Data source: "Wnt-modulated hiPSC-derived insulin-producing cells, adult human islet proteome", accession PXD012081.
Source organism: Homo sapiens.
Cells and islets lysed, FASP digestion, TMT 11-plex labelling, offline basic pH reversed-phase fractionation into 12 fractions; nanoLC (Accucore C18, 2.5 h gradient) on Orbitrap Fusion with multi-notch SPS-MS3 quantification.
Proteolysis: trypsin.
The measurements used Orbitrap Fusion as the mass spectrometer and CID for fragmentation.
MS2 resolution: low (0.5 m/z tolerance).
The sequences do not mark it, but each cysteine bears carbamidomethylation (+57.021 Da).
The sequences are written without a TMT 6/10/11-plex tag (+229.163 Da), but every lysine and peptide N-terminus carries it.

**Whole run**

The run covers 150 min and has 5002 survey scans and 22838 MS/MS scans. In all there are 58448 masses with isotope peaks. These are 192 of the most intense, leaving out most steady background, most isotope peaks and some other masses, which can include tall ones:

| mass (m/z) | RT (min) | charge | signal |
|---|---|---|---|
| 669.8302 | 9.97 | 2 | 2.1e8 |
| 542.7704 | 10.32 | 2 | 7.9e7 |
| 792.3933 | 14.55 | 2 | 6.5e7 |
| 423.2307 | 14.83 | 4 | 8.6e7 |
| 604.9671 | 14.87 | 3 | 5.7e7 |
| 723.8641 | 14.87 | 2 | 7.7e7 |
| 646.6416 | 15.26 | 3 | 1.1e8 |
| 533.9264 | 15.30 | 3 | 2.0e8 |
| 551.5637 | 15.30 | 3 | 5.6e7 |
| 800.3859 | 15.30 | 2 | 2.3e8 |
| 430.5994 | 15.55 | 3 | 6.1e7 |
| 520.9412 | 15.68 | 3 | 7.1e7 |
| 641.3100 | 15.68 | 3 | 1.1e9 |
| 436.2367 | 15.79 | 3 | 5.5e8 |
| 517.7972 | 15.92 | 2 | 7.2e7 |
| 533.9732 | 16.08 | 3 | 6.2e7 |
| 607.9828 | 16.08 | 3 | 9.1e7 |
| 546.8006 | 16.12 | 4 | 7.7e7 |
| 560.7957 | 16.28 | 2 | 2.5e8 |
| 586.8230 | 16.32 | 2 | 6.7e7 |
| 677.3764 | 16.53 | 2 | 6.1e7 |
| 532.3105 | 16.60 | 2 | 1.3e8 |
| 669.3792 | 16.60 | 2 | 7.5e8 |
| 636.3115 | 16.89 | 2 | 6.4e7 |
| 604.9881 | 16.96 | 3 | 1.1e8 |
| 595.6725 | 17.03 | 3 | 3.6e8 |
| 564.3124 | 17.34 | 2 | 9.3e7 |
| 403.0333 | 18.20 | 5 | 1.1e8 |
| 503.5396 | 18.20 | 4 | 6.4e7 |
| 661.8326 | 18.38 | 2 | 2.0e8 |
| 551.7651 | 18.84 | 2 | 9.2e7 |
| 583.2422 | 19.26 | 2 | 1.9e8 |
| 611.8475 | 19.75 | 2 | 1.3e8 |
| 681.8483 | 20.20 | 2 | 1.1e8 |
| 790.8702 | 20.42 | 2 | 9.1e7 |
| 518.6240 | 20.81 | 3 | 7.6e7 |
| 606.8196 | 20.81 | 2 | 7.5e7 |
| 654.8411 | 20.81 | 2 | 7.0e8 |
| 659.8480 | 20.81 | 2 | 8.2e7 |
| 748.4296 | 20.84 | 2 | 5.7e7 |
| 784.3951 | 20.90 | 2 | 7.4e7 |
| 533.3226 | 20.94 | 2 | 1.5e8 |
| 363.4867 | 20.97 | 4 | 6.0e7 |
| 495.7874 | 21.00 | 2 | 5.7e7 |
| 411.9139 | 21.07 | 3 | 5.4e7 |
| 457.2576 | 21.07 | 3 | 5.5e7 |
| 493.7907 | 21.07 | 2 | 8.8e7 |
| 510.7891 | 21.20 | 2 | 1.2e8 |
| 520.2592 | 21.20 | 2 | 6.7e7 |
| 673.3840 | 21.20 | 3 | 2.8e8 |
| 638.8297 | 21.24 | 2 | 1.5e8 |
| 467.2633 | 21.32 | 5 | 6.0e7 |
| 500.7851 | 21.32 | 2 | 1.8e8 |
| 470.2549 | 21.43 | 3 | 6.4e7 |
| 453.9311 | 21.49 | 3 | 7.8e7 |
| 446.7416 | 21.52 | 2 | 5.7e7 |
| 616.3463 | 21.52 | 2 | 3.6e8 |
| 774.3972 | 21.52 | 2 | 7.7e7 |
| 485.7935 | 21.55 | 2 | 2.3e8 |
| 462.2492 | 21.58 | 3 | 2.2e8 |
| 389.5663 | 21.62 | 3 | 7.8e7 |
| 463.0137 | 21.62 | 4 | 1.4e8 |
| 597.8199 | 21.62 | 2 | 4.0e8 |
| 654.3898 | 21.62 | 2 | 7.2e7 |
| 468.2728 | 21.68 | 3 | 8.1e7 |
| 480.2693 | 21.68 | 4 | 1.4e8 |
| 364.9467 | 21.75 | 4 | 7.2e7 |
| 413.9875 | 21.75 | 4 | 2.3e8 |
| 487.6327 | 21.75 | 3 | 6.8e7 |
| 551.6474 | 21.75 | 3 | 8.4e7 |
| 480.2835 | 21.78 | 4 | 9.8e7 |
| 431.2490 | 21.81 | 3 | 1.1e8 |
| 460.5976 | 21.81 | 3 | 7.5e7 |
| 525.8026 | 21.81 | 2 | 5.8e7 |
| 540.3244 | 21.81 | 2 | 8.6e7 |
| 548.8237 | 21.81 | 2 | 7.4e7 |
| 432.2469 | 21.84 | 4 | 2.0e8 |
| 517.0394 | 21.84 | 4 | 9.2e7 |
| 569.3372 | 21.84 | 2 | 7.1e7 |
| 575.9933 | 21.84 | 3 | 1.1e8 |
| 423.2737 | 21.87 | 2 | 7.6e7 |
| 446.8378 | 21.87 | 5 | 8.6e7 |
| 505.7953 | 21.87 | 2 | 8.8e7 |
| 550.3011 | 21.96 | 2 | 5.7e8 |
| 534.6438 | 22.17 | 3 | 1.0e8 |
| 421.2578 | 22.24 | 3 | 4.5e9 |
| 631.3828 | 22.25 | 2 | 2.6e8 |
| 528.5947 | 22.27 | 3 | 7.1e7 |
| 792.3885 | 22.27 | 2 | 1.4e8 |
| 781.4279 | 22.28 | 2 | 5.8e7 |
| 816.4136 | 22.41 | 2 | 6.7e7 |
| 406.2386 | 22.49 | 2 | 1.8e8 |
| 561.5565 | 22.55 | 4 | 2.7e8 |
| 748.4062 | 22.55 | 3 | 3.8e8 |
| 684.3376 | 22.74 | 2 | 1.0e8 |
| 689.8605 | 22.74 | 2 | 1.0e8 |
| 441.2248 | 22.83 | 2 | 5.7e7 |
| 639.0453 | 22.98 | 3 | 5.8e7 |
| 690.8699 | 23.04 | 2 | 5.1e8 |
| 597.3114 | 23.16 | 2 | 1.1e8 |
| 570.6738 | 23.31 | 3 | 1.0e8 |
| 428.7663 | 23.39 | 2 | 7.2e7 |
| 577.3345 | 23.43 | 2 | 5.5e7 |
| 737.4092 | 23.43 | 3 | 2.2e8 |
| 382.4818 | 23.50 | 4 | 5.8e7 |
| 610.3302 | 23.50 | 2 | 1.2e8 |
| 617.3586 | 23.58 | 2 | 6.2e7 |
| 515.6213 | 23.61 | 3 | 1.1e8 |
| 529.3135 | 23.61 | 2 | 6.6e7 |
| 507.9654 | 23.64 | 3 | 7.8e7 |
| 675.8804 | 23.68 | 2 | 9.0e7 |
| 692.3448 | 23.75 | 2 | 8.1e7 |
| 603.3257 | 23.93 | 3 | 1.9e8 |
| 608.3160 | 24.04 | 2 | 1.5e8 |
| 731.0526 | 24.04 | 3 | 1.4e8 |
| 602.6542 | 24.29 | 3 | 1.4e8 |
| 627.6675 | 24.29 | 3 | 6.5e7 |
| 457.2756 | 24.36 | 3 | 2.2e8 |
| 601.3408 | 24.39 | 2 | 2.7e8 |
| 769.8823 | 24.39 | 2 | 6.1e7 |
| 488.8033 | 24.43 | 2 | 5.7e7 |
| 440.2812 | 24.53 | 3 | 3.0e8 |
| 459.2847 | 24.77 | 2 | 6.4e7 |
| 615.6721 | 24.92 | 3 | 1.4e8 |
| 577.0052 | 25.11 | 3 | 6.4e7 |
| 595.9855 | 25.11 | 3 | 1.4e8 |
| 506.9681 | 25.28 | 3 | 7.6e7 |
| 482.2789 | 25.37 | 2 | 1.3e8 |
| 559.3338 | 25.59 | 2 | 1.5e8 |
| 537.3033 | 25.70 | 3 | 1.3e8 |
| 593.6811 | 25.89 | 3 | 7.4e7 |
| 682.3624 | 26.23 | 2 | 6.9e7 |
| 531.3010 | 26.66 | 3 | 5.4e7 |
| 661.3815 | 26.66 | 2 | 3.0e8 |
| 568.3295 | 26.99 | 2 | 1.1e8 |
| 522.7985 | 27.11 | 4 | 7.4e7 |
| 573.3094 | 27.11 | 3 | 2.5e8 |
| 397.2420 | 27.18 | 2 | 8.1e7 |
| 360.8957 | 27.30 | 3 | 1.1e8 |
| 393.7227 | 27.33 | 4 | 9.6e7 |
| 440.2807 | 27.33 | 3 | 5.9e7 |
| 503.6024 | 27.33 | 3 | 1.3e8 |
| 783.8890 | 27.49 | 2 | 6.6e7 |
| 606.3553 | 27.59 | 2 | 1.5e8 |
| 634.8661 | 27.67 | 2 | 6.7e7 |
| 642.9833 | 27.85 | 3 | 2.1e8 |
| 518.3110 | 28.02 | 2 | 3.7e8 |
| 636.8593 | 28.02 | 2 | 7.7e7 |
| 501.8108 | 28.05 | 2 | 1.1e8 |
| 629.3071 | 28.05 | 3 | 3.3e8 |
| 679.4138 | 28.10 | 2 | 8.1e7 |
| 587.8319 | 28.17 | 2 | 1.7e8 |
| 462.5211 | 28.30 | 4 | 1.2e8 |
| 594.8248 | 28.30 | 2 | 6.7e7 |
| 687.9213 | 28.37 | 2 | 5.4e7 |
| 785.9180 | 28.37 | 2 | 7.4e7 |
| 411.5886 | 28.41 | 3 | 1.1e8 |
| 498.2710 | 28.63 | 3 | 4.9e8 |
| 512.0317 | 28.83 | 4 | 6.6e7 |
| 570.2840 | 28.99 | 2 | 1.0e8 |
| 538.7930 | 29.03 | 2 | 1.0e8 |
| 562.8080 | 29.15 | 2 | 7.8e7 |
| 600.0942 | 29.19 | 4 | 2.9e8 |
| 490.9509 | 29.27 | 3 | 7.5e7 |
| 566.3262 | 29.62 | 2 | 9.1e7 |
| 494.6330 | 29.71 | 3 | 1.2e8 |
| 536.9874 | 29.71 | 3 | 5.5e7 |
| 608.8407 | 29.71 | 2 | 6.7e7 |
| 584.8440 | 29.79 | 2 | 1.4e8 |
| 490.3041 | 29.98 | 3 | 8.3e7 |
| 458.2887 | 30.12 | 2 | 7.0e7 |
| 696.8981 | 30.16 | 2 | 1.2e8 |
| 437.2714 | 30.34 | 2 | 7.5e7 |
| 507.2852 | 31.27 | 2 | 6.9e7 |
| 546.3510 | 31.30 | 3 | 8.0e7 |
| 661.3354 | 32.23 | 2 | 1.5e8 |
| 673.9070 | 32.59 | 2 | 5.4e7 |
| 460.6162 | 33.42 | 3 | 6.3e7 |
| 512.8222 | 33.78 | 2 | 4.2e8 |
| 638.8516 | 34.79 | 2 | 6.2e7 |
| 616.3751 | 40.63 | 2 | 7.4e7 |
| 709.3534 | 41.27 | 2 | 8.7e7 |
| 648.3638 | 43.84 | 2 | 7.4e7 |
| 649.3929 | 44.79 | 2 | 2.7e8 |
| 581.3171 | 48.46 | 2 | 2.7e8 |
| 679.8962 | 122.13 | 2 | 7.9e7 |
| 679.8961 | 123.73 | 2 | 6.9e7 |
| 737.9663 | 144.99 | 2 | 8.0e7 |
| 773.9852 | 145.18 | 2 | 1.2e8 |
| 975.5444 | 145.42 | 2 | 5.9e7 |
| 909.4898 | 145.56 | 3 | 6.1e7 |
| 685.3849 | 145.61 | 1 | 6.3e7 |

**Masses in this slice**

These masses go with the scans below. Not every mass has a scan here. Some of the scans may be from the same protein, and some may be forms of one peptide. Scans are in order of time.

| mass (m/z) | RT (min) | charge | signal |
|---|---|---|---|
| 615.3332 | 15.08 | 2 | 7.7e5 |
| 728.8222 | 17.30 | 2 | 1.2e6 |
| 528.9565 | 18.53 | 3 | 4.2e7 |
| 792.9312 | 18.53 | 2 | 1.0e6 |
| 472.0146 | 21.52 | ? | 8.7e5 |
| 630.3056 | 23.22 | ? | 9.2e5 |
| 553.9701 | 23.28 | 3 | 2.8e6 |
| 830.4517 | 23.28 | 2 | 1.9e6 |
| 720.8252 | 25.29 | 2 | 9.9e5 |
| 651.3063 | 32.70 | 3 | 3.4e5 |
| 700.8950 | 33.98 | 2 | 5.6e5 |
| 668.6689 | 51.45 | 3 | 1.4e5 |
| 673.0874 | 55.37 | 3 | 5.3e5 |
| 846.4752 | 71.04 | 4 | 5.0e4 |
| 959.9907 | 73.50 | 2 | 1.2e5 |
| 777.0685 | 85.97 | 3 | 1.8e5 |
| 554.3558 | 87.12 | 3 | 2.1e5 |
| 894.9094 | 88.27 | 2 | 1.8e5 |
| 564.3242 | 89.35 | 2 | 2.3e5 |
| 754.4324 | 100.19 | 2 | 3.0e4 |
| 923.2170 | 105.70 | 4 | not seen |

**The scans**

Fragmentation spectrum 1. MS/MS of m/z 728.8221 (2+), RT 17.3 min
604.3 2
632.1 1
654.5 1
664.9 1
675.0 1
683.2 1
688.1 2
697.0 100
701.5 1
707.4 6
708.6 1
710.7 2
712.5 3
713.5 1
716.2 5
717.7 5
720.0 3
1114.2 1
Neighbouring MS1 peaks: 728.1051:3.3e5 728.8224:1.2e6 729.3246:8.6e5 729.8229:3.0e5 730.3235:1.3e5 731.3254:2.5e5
Rank 1: LTCPCCNM[Oxidation]R
Assignment confidence: very likely
Alternative assignments: n/a
Marked peaks: 720.0: precursor-H2O 2+

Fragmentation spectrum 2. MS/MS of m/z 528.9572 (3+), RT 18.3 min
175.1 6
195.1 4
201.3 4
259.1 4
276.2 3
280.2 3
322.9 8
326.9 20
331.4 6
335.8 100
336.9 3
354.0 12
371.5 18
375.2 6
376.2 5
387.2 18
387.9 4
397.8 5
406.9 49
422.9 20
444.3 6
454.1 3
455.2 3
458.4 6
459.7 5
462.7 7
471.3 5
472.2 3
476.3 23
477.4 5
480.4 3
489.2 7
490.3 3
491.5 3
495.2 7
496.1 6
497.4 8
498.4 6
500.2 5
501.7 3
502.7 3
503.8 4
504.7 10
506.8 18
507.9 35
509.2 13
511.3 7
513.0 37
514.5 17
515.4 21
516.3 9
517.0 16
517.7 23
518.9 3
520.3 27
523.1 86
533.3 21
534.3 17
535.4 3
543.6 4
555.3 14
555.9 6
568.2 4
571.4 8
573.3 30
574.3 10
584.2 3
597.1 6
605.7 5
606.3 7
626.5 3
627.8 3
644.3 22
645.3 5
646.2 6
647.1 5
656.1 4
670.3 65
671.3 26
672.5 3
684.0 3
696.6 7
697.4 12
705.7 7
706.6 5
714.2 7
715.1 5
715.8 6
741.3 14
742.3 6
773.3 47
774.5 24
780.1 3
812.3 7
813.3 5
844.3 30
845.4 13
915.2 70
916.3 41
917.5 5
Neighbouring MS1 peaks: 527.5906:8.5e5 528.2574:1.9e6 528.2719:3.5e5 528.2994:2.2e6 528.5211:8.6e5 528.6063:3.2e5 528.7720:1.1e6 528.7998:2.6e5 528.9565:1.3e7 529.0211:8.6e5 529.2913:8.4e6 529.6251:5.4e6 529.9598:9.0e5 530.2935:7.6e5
Rank 1: TIEAEAAHGTVTR
Assignment confidence: near certain
Alternative assignments: n/a
Marked peaks: 175.1: y1, 276.2: y2, 326.9: y6-H2O 2+, 335.8: y6 2+, 371.5: y7 2+, 375.2: y3, 406.9: y8 2+, 422.9: b6 2+, 444.3: b2, 476.3: y4, 477.4: y4 iso1, 506.8: y10 2+, 517.7: b8-H2O 2+, 523.1: precursor-H2O 3+, 533.3: y5, 555.3: b9 2+ or b3-H2O, 573.3: b3, 574.3: b3 iso1, 644.3: b4, 645.3: b4 iso1, 670.3: y6, 671.3: y6 iso1, 741.3: y7, 742.3: y7 iso1, 773.3: b5, 774.5: b5 iso1, 812.3: y8, 844.3: b6, 845.4: b6 iso1, 915.2: b7, 916.3: b7 iso1

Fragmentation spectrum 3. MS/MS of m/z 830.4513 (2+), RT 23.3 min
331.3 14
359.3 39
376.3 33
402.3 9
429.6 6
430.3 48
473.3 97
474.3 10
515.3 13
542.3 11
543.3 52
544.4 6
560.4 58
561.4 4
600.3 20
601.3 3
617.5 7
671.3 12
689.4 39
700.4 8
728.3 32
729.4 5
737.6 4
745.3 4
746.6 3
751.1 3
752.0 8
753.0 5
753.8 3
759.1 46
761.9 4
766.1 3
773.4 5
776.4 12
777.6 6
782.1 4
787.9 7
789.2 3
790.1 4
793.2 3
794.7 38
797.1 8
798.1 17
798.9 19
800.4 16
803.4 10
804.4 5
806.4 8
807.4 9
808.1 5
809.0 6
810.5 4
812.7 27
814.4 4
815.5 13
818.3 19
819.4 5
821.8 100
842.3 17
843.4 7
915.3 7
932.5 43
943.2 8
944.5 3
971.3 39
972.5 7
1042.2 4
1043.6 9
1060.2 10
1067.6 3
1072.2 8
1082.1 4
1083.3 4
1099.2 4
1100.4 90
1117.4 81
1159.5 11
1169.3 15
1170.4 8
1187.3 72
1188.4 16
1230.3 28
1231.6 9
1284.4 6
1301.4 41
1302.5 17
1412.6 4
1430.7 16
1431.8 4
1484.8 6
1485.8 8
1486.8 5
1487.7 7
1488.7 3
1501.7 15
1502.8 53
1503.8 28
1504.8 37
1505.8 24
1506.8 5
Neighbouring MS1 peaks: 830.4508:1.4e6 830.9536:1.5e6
Rank 1: EALGQNEESPK
Assignment confidence: near certain
Alternative assignments: n/a
Marked peaks: 331.3: a1, 359.3: b1, 376.3: y1, 402.3: a2, 430.3: b2, 473.3: y2, 474.3: y2 iso1, 515.3: a3, 542.3: y3-H2O, 543.3: b3, 544.4: b3 iso1, 560.4: y3, 561.4: y3 iso1, 600.3: b4, 601.3: b4 iso1, 671.3: y4-H2O, 689.4: y4, 700.4: a5, 728.3: b5, 729.4: b5 iso1, 800.4: y5-H2O, 814.4: a6, 818.3: y5, 819.4: y5 iso1, 821.8: precursor-H2O 2+, 842.3: b6, 843.4: b6 iso1, 932.5: y6, 971.3: b7, 1043.6: y7-NH3, 1100.4: b8, 1117.4: y8, 1187.3: b9, 1188.4: b9 iso1, 1301.4: y10, 1302.5: y10 iso1

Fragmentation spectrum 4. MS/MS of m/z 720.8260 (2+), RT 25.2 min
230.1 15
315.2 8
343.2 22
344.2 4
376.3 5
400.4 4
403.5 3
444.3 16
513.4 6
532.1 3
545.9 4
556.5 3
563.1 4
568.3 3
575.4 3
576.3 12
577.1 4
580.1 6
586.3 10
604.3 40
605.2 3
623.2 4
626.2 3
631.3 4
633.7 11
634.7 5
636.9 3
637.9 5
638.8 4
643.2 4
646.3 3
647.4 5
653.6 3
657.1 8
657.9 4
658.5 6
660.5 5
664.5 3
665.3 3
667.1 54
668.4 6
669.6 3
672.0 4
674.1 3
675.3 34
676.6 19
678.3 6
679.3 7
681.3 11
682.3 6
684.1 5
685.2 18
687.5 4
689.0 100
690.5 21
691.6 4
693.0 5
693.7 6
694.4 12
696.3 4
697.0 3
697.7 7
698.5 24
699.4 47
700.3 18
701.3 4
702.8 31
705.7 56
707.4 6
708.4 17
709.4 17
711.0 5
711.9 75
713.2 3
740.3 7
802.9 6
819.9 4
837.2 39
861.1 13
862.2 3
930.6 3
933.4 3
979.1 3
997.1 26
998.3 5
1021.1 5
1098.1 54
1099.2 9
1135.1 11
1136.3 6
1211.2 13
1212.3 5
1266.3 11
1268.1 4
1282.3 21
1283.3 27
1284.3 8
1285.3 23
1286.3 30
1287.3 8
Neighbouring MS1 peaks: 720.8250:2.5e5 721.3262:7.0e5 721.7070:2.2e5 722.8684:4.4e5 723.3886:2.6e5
Rank 1: LTCPCCNMR
Assignment confidence: near certain
Alternative assignments: n/a
Marked peaks: 315.2: a1, 343.2: b1, 444.3: b2, 563.1: y4-NH3, 576.3: a3, 580.1: y4, 586.3: b3-H2O, 604.3: b3, 605.2: b3 iso1, 711.9: precursor-H2O 2+, 740.3: y5, 837.2: y6, 861.1: b5, 862.2: b5 iso1, 997.1: y7, 998.3: y7 iso1, 1098.1: y8, 1099.2: y8 iso1, 1266.3: b8

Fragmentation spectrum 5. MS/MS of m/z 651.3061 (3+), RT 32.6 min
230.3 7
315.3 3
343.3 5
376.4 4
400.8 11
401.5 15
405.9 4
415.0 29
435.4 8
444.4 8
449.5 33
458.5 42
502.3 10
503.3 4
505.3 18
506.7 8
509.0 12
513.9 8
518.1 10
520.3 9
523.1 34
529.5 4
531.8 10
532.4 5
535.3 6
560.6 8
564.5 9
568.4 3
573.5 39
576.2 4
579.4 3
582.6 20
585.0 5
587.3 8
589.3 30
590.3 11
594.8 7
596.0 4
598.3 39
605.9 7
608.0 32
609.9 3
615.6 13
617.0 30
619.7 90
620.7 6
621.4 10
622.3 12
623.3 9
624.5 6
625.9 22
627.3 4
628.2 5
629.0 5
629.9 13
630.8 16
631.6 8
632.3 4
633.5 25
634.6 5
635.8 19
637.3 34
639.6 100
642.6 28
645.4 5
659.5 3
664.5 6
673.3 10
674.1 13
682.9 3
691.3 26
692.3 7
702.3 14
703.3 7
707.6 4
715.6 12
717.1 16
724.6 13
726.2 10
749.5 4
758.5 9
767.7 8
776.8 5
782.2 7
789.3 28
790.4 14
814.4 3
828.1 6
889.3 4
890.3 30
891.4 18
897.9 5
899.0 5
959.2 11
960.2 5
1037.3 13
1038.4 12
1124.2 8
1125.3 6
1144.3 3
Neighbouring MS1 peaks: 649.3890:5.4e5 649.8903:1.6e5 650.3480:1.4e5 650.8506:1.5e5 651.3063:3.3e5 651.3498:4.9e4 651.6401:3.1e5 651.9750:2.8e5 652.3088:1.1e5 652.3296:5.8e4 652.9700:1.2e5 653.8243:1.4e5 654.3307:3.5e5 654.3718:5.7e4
Rank 1: CDADHSFTSLSTPER
Assignment confidence: near certain
Alternative assignments: n/a
Marked peaks: 415.0: b5 2+, 458.5: b6 2+, 502.3: y4, 503.3: y4 iso1, 505.3: b2, 531.8: b7 2+, 573.5: b8-H2O 2+, 576.2: b3, 582.6: b8 2+, 589.3: y5, 590.3: y5 iso1, 625.9: b9 2+, 673.3: b4-H2O or b10-H2O 2+, 691.3: b4, 692.3: b4 iso1, 702.3: y6, 703.3: y6 iso1, 724.6: y13 2+, 726.2: b11 2+, 789.3: y7, 790.4: y7 iso1, 890.3: y8, 891.4: y8 iso1

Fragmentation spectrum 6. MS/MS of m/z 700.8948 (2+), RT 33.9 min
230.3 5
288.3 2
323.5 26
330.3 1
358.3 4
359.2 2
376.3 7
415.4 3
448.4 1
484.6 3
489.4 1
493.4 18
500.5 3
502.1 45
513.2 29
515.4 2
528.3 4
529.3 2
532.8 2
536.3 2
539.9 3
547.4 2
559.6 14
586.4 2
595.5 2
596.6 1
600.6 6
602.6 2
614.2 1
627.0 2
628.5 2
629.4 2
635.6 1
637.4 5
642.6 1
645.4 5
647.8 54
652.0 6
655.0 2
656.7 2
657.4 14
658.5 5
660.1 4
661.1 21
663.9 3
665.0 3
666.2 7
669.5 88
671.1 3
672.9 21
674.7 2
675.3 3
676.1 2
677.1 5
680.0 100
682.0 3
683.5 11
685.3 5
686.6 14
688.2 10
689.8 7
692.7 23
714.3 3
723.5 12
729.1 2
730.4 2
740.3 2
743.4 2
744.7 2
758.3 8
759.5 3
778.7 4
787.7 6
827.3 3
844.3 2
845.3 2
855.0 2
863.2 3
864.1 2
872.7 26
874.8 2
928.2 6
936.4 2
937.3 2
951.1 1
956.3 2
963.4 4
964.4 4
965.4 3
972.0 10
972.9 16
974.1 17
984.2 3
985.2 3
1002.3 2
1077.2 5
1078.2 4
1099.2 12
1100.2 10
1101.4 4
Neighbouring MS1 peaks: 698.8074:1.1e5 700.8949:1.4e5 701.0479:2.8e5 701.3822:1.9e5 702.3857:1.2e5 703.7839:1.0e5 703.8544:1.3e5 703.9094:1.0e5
Rank 1: ARAEEAAGQLR
Assignment confidence: very likely
Alternative assignments: n/a
Marked peaks: 493.4: b8 2+, 500.5: a3, 528.3: b3, 629.4: a4, 657.4: b4, 658.5: b4 iso1, 692.7: precursor-NH3 2+

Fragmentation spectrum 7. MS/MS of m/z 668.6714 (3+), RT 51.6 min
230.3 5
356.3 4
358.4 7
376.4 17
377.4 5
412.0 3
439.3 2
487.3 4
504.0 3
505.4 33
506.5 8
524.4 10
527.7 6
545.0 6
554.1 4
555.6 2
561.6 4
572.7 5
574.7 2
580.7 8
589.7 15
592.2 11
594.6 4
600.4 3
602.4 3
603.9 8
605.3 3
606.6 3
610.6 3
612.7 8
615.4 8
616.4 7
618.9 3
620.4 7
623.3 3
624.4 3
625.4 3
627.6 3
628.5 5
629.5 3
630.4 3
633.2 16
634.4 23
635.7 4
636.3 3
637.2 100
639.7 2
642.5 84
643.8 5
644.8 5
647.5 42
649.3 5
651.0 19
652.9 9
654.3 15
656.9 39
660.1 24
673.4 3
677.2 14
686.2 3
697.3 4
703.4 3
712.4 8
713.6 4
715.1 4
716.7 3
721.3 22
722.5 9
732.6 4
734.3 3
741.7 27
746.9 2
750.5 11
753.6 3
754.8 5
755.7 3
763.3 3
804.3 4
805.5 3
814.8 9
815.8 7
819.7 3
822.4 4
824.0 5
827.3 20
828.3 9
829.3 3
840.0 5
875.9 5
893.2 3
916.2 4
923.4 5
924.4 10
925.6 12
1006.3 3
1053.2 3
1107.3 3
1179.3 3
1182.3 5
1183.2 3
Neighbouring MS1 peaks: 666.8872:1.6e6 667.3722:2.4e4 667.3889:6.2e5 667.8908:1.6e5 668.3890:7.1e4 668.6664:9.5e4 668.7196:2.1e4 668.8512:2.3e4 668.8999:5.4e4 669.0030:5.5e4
Rank 1: QPWADPEETSEEK
Assignment confidence: near certain
Alternative assignments: n/a
Marked peaks: 376.4: y1, 377.4: y1 iso1, 505.4: y2, 506.5: y2 iso1, 589.7: y8 2+, 592.2: b8 2+, 633.2: b9-H2O 2+, 634.4: y3, 642.5: b9 2+, 712.4: b4, 721.3: y4, 722.5: y4 iso1, 750.5: b11 2+, 814.8: b12 2+ or y12-H2O 2+, 822.4: y5, 827.3: b5, 828.3: b5 iso1, 924.4: b6

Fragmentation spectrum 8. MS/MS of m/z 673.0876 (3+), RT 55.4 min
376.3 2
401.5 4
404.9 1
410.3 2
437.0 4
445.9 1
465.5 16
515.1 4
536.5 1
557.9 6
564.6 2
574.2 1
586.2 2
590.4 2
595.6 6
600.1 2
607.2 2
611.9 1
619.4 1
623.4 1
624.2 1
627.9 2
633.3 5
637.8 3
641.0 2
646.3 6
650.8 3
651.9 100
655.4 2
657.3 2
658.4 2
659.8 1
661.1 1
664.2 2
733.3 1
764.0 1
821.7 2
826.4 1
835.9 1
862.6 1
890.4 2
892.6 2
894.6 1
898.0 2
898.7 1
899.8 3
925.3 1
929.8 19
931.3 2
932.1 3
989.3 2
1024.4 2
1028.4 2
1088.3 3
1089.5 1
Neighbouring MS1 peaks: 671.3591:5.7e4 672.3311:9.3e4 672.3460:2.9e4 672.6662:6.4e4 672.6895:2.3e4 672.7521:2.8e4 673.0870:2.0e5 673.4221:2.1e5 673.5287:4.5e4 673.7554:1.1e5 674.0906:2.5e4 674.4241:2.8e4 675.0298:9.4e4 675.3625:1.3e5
Rank 1: NM[Oxidation]VQTAVVPVKK
Assignment confidence: near certain
Alternative assignments: n/a
Marked peaks: 465.5: y4 2+, 600.1: y7 2+, 890.4: b6, 929.8: y4, 989.3: b7, 1088.3: b8, 1089.5: b8 iso1

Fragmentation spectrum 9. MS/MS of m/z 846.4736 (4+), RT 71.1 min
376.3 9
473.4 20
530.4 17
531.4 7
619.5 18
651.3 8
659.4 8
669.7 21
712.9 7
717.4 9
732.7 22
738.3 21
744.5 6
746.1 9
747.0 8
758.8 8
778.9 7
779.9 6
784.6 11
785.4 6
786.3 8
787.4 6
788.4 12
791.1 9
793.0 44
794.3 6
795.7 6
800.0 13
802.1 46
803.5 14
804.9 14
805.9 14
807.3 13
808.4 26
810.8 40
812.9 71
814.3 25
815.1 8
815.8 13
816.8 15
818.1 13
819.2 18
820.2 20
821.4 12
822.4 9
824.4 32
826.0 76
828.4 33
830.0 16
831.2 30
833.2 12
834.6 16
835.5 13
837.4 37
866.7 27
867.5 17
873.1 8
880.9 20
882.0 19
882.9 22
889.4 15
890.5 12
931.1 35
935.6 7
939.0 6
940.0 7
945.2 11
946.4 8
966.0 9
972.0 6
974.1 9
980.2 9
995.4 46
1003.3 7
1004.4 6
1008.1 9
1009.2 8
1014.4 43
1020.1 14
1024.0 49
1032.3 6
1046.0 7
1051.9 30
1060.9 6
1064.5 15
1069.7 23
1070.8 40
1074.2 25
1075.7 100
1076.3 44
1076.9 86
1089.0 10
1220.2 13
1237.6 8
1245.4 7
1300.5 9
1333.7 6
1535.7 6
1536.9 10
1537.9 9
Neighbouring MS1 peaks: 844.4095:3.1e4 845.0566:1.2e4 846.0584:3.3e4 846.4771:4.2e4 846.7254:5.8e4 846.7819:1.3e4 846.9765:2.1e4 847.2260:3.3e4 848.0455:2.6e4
Rank 1: IGSTENISNTKEPSEKLESTSSK
Assignment confidence: near certain
Alternative assignments: n/a
Marked peaks: 376.3: y1, 651.3: y4, 669.7: y8 2+, 717.4: b5, 738.3: y5, 802.1: b16 3+, 803.5: a6, 826.0: y11 2+, 995.4: y21 3+, 1024.0: b15 2+, 1220.2: y16 2+, 1333.7: y18 2+, 1536.9: y10-NH3, 1537.9: y10-NH3 iso1

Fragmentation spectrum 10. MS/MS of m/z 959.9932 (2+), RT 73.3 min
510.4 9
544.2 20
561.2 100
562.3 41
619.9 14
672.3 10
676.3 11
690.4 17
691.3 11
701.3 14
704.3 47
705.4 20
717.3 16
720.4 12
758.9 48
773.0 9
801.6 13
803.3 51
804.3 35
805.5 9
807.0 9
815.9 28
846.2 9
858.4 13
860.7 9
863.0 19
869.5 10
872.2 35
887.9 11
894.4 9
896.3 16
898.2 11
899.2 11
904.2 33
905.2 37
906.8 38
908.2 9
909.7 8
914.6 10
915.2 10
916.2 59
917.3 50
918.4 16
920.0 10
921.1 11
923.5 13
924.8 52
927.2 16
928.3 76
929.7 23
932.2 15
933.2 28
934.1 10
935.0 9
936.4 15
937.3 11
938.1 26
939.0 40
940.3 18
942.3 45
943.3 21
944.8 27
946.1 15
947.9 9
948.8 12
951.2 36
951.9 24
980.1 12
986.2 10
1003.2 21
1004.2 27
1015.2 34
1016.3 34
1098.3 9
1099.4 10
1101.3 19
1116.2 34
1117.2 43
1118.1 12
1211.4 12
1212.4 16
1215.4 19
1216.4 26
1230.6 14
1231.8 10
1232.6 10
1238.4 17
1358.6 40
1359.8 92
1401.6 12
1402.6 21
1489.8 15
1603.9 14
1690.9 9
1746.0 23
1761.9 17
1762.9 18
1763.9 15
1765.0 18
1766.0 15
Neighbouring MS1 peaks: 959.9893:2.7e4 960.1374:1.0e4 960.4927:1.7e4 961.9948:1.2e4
Rank 1: SNSGEVIVTLEPCER
Assignment confidence: near certain
Alternative assignments: n/a
Marked peaks: 561.2: y4, 562.3: y4 iso1, 676.3: a5, 701.3: y12 2+, 704.3: b5, 705.4: b5 iso1, 803.3: y6 or b6, 904.2: y7, 916.2: b7, 951.2: precursor-H2O 2+, 1003.2: y8, 1015.2: b8, 1098.3: b9-H2O or y9-H2O, 1099.4: b9-NH3 or y9-NH3, 1116.2: y9, 1211.4: b10-H2O, 1215.4: y10, 1358.6: b11, 1401.6: y12

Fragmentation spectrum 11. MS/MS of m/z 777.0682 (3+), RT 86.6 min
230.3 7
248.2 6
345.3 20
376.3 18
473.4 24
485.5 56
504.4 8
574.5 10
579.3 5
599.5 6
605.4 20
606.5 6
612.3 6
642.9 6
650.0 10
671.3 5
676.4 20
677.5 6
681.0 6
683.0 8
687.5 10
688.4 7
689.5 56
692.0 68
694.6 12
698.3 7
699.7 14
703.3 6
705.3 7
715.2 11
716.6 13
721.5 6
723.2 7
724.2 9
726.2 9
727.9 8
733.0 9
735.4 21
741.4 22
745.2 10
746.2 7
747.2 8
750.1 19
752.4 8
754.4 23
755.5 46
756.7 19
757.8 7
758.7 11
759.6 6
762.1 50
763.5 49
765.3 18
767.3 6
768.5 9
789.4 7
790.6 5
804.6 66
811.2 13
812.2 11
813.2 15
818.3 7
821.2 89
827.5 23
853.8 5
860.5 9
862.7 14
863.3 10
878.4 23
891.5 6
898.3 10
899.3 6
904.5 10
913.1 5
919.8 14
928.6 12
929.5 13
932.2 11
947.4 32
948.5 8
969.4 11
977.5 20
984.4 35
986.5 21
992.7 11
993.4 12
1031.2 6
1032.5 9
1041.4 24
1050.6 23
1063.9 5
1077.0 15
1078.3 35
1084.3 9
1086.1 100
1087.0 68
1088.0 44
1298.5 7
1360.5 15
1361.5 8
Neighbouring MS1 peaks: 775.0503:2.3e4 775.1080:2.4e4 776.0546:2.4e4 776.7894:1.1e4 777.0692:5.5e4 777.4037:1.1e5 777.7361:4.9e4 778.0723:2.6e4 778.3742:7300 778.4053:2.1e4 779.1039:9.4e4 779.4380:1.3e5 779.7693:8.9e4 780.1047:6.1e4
Rank 1: unassigned

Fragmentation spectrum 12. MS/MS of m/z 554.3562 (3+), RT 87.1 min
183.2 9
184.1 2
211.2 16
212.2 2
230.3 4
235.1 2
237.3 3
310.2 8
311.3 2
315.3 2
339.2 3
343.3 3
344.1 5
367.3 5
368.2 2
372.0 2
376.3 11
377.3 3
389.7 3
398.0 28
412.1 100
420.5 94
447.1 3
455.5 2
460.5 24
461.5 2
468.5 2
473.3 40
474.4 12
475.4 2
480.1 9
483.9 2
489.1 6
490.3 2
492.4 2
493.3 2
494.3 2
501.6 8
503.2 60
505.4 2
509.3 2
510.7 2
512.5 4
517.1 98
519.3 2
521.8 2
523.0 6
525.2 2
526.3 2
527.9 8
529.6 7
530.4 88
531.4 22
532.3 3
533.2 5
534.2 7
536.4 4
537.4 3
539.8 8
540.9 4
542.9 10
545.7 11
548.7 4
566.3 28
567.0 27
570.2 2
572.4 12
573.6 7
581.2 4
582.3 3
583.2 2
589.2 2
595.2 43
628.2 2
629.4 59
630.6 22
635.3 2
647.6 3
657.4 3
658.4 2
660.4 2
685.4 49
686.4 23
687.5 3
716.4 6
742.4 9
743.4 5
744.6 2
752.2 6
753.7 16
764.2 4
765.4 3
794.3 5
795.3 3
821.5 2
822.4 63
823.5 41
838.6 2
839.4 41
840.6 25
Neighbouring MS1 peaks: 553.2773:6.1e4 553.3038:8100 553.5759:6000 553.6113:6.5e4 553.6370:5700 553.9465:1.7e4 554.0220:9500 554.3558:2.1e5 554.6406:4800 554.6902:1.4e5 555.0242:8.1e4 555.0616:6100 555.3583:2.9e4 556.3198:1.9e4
Rank 1: ITQIHPLVGPK
Assignment confidence: near certain
Alternative assignments: n/a
Marked peaks: 343.3: b1, 376.3: y1, 377.3: y1 iso1, 412.1: b5 2+, 420.5: y6 2+, 460.5: b6 2+, 473.3: y2, 474.4: y2 iso1, 517.1: b7 2+, 530.4: y3, 531.4: y3 iso1, 545.7: y8 2+, 566.3: b8 2+, 572.4: b3, 595.2: b9 2+, 629.4: y4, 685.4: b4, 686.4: b4 iso1, 742.4: y5, 743.4: y5 iso1, 822.4: b5, 823.5: b5 iso1, 839.4: y6

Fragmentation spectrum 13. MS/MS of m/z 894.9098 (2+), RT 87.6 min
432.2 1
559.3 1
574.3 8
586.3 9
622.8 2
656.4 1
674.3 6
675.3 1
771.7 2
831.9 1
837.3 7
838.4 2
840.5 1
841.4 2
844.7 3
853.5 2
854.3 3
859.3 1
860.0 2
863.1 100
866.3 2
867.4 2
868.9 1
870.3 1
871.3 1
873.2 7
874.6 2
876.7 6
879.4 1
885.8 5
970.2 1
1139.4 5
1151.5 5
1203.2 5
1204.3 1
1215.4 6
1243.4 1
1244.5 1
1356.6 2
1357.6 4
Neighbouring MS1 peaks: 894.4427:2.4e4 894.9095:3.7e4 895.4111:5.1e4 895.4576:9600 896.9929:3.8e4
Rank 1: QTDFGM[Oxidation]YDYFTR
Assignment confidence: toss-up
Alternative assignments: n/a
Marked peaks: 574.3: b3, 586.3: y4, 885.8: precursor-H2O 2+, 1203.2: b8, 1204.3: b8 iso1, 1215.4: y9

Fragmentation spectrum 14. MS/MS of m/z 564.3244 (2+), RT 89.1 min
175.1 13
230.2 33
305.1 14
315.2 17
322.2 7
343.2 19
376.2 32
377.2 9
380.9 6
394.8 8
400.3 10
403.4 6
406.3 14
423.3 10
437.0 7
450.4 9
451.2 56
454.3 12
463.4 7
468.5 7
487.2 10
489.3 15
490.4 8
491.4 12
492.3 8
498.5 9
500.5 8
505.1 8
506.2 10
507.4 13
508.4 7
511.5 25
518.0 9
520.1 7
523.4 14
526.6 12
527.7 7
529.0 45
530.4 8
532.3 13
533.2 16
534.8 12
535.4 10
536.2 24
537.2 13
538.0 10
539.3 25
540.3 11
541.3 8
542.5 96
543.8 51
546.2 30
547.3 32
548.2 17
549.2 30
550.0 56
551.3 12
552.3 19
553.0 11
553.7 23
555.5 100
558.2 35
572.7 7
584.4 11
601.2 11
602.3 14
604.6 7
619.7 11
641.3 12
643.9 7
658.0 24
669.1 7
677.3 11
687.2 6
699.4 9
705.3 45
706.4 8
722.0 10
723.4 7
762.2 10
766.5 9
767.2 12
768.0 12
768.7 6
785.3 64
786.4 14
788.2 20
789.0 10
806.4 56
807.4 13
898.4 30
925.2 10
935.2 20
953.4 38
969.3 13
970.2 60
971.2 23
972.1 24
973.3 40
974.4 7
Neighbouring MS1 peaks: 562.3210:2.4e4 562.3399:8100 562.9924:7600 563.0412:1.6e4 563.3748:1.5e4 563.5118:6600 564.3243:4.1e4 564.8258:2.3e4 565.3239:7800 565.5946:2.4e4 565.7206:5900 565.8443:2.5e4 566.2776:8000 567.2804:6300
Rank 1: LGSAFTFR
Assignment confidence: near certain
Alternative assignments: n/a
Marked peaks: 175.1: y1, 305.1: y2-NH3, 315.2: a1, 322.2: y2, 343.2: b1, 400.3: b2, 423.3: y3, 487.2: b3, 530.4: a4, 555.5: precursor-H2O 2+, 558.2: b4, 641.3: y5, 705.3: b5, 706.4: b5 iso1, 785.3: y7, 786.4: y7 iso1, 806.4: b6, 807.4: b6 iso1, 953.4: b7

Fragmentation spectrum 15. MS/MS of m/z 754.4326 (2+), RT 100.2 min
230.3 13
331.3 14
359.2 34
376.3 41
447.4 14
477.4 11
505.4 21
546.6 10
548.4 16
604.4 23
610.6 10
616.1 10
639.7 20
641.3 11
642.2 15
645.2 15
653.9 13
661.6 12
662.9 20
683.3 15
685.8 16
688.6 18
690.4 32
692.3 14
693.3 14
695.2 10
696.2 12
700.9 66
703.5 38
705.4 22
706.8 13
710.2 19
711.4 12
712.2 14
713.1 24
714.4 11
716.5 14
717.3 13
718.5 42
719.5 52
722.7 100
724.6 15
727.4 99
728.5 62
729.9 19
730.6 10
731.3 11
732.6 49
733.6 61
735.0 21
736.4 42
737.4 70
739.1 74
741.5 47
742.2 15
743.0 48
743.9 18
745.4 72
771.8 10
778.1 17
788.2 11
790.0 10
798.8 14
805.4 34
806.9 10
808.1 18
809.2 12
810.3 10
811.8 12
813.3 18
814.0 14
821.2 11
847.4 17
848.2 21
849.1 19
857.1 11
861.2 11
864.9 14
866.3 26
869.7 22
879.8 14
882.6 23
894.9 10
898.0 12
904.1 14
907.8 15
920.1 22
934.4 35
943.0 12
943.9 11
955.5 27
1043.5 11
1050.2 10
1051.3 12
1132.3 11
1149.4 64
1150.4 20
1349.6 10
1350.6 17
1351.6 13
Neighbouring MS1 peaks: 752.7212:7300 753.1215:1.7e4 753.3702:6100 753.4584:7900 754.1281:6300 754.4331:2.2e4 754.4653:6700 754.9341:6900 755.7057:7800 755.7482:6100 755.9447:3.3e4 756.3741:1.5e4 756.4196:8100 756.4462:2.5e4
Rank 1: EPWYVVEK
Assignment confidence: very likely
Alternative assignments: n/a
Marked peaks: 331.3: a1, 359.2: b1, 376.3: y1, 505.4: y2, 604.4: y3, 703.5: y4, 745.4: precursor-H2O 2+, 805.4: b4

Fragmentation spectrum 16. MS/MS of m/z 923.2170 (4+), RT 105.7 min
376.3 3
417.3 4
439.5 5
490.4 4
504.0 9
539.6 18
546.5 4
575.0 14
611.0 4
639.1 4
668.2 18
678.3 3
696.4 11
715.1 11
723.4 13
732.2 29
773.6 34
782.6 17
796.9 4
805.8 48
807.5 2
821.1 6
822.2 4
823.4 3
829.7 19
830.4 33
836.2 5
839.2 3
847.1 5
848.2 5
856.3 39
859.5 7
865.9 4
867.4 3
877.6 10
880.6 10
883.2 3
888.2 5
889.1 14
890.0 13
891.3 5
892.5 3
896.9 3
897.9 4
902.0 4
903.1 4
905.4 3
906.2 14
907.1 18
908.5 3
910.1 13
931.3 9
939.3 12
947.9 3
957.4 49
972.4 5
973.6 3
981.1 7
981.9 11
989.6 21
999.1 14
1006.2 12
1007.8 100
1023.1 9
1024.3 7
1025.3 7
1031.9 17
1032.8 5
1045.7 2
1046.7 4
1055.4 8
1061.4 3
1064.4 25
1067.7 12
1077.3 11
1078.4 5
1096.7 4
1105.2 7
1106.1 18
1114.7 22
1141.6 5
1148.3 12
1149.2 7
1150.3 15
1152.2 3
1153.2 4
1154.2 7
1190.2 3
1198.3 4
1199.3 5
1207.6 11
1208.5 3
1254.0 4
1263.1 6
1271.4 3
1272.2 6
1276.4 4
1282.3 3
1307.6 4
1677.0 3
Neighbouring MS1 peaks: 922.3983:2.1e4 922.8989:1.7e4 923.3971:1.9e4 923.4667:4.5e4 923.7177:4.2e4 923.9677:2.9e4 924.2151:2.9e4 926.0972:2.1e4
Rank 1: EFGDQAEAAQDATLTTTTFQNEDEKNK
Assignment confidence: near certain
Alternative assignments: n/a
Marked peaks: 376.3: y1, 490.4: y2, 504.0: b7 2+, 575.0: b9 2+, 668.2: y7 2+, 678.3: b4, 696.4: b11 2+, 732.2: y8 2+ or b12 2+, 773.6: b13-H2O 2+, 782.6: b13 2+, 805.8: y17 3+ or y9 2+, 829.7: y3-H2O, 856.3: y10 2+, 859.5: b6-H2O, 877.6: b6, 880.6: b15-H2O 2+, 957.4: y12 2+, 989.6: b7-NH3, 1006.2: b7, 1007.8: y13 2+, 1031.9: b18-H2O 2+, 1064.4: y14 2+, 1077.3: b8, 1078.4: b8 iso1, 1114.7: y15 2+ or b19 2+, 1150.3: y16 2+, 1207.6: y17 2+, 1677.0: b14

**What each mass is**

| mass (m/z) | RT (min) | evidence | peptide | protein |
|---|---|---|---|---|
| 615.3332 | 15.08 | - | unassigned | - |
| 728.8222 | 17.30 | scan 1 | LTCPCCNM[Oxidation]R | RNF20 |
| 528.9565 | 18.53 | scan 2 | TIEAEAAHGTVTR | IDH2 |
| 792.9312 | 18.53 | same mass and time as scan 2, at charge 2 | TIEAEAAHGTVTR | IDH2 |
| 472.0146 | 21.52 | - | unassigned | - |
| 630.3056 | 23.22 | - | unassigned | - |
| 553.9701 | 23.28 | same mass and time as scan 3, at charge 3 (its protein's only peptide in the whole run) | EALGQNEESPK | ANKZF1 (rests on one peptide) |
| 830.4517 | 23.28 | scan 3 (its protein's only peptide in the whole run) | EALGQNEESPK | ANKZF1 (rests on one peptide) |
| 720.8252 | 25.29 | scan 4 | LTCPCCNMR | RNF20 |
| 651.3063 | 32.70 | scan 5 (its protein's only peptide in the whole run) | CDADHSFTSLSTPER | PMS1 (rests on one peptide) |
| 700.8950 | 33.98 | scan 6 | ARAEEAAGQLR | RDH14 |
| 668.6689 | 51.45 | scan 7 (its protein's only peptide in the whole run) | QPWADPEETSEEK | SLC17A6 (rests on one peptide) |
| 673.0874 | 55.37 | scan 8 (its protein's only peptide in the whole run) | NM[Oxidation]VQTAVVPVKK | PPP1R8 (rests on one peptide) |
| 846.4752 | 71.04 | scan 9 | IGSTENISNTKEPSEKLESTSSK | RBBP6 |
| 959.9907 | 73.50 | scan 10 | SNSGEVIVTLEPCER | KIF1B |
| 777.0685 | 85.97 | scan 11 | unassigned | - |
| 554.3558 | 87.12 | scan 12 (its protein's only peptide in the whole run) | ITQIHPLVGPK | PLXNA3 (rests on one peptide) |
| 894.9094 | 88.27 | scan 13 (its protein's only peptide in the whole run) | QTDFGM[Oxidation]YDYFTR (uncertain) | PI4KA (or a close relative), if the peptide is right (rests on one peptide) |
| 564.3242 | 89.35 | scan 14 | LGSAFTFR | KIF1B |
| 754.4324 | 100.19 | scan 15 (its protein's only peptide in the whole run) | EPWYVVEK | TRMU (rests on one peptide) |
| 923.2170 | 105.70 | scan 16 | EFGDQAEAAQDATLTTTTFQNEDEKNK | NCAPG |

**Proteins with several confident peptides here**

- Scans 10 and 14: 2 peptides of Kinesin-like protein KIF1B (KIF1B, O60333). These scans cover residues 588-602 and 1113-1120 of its 1816 residues.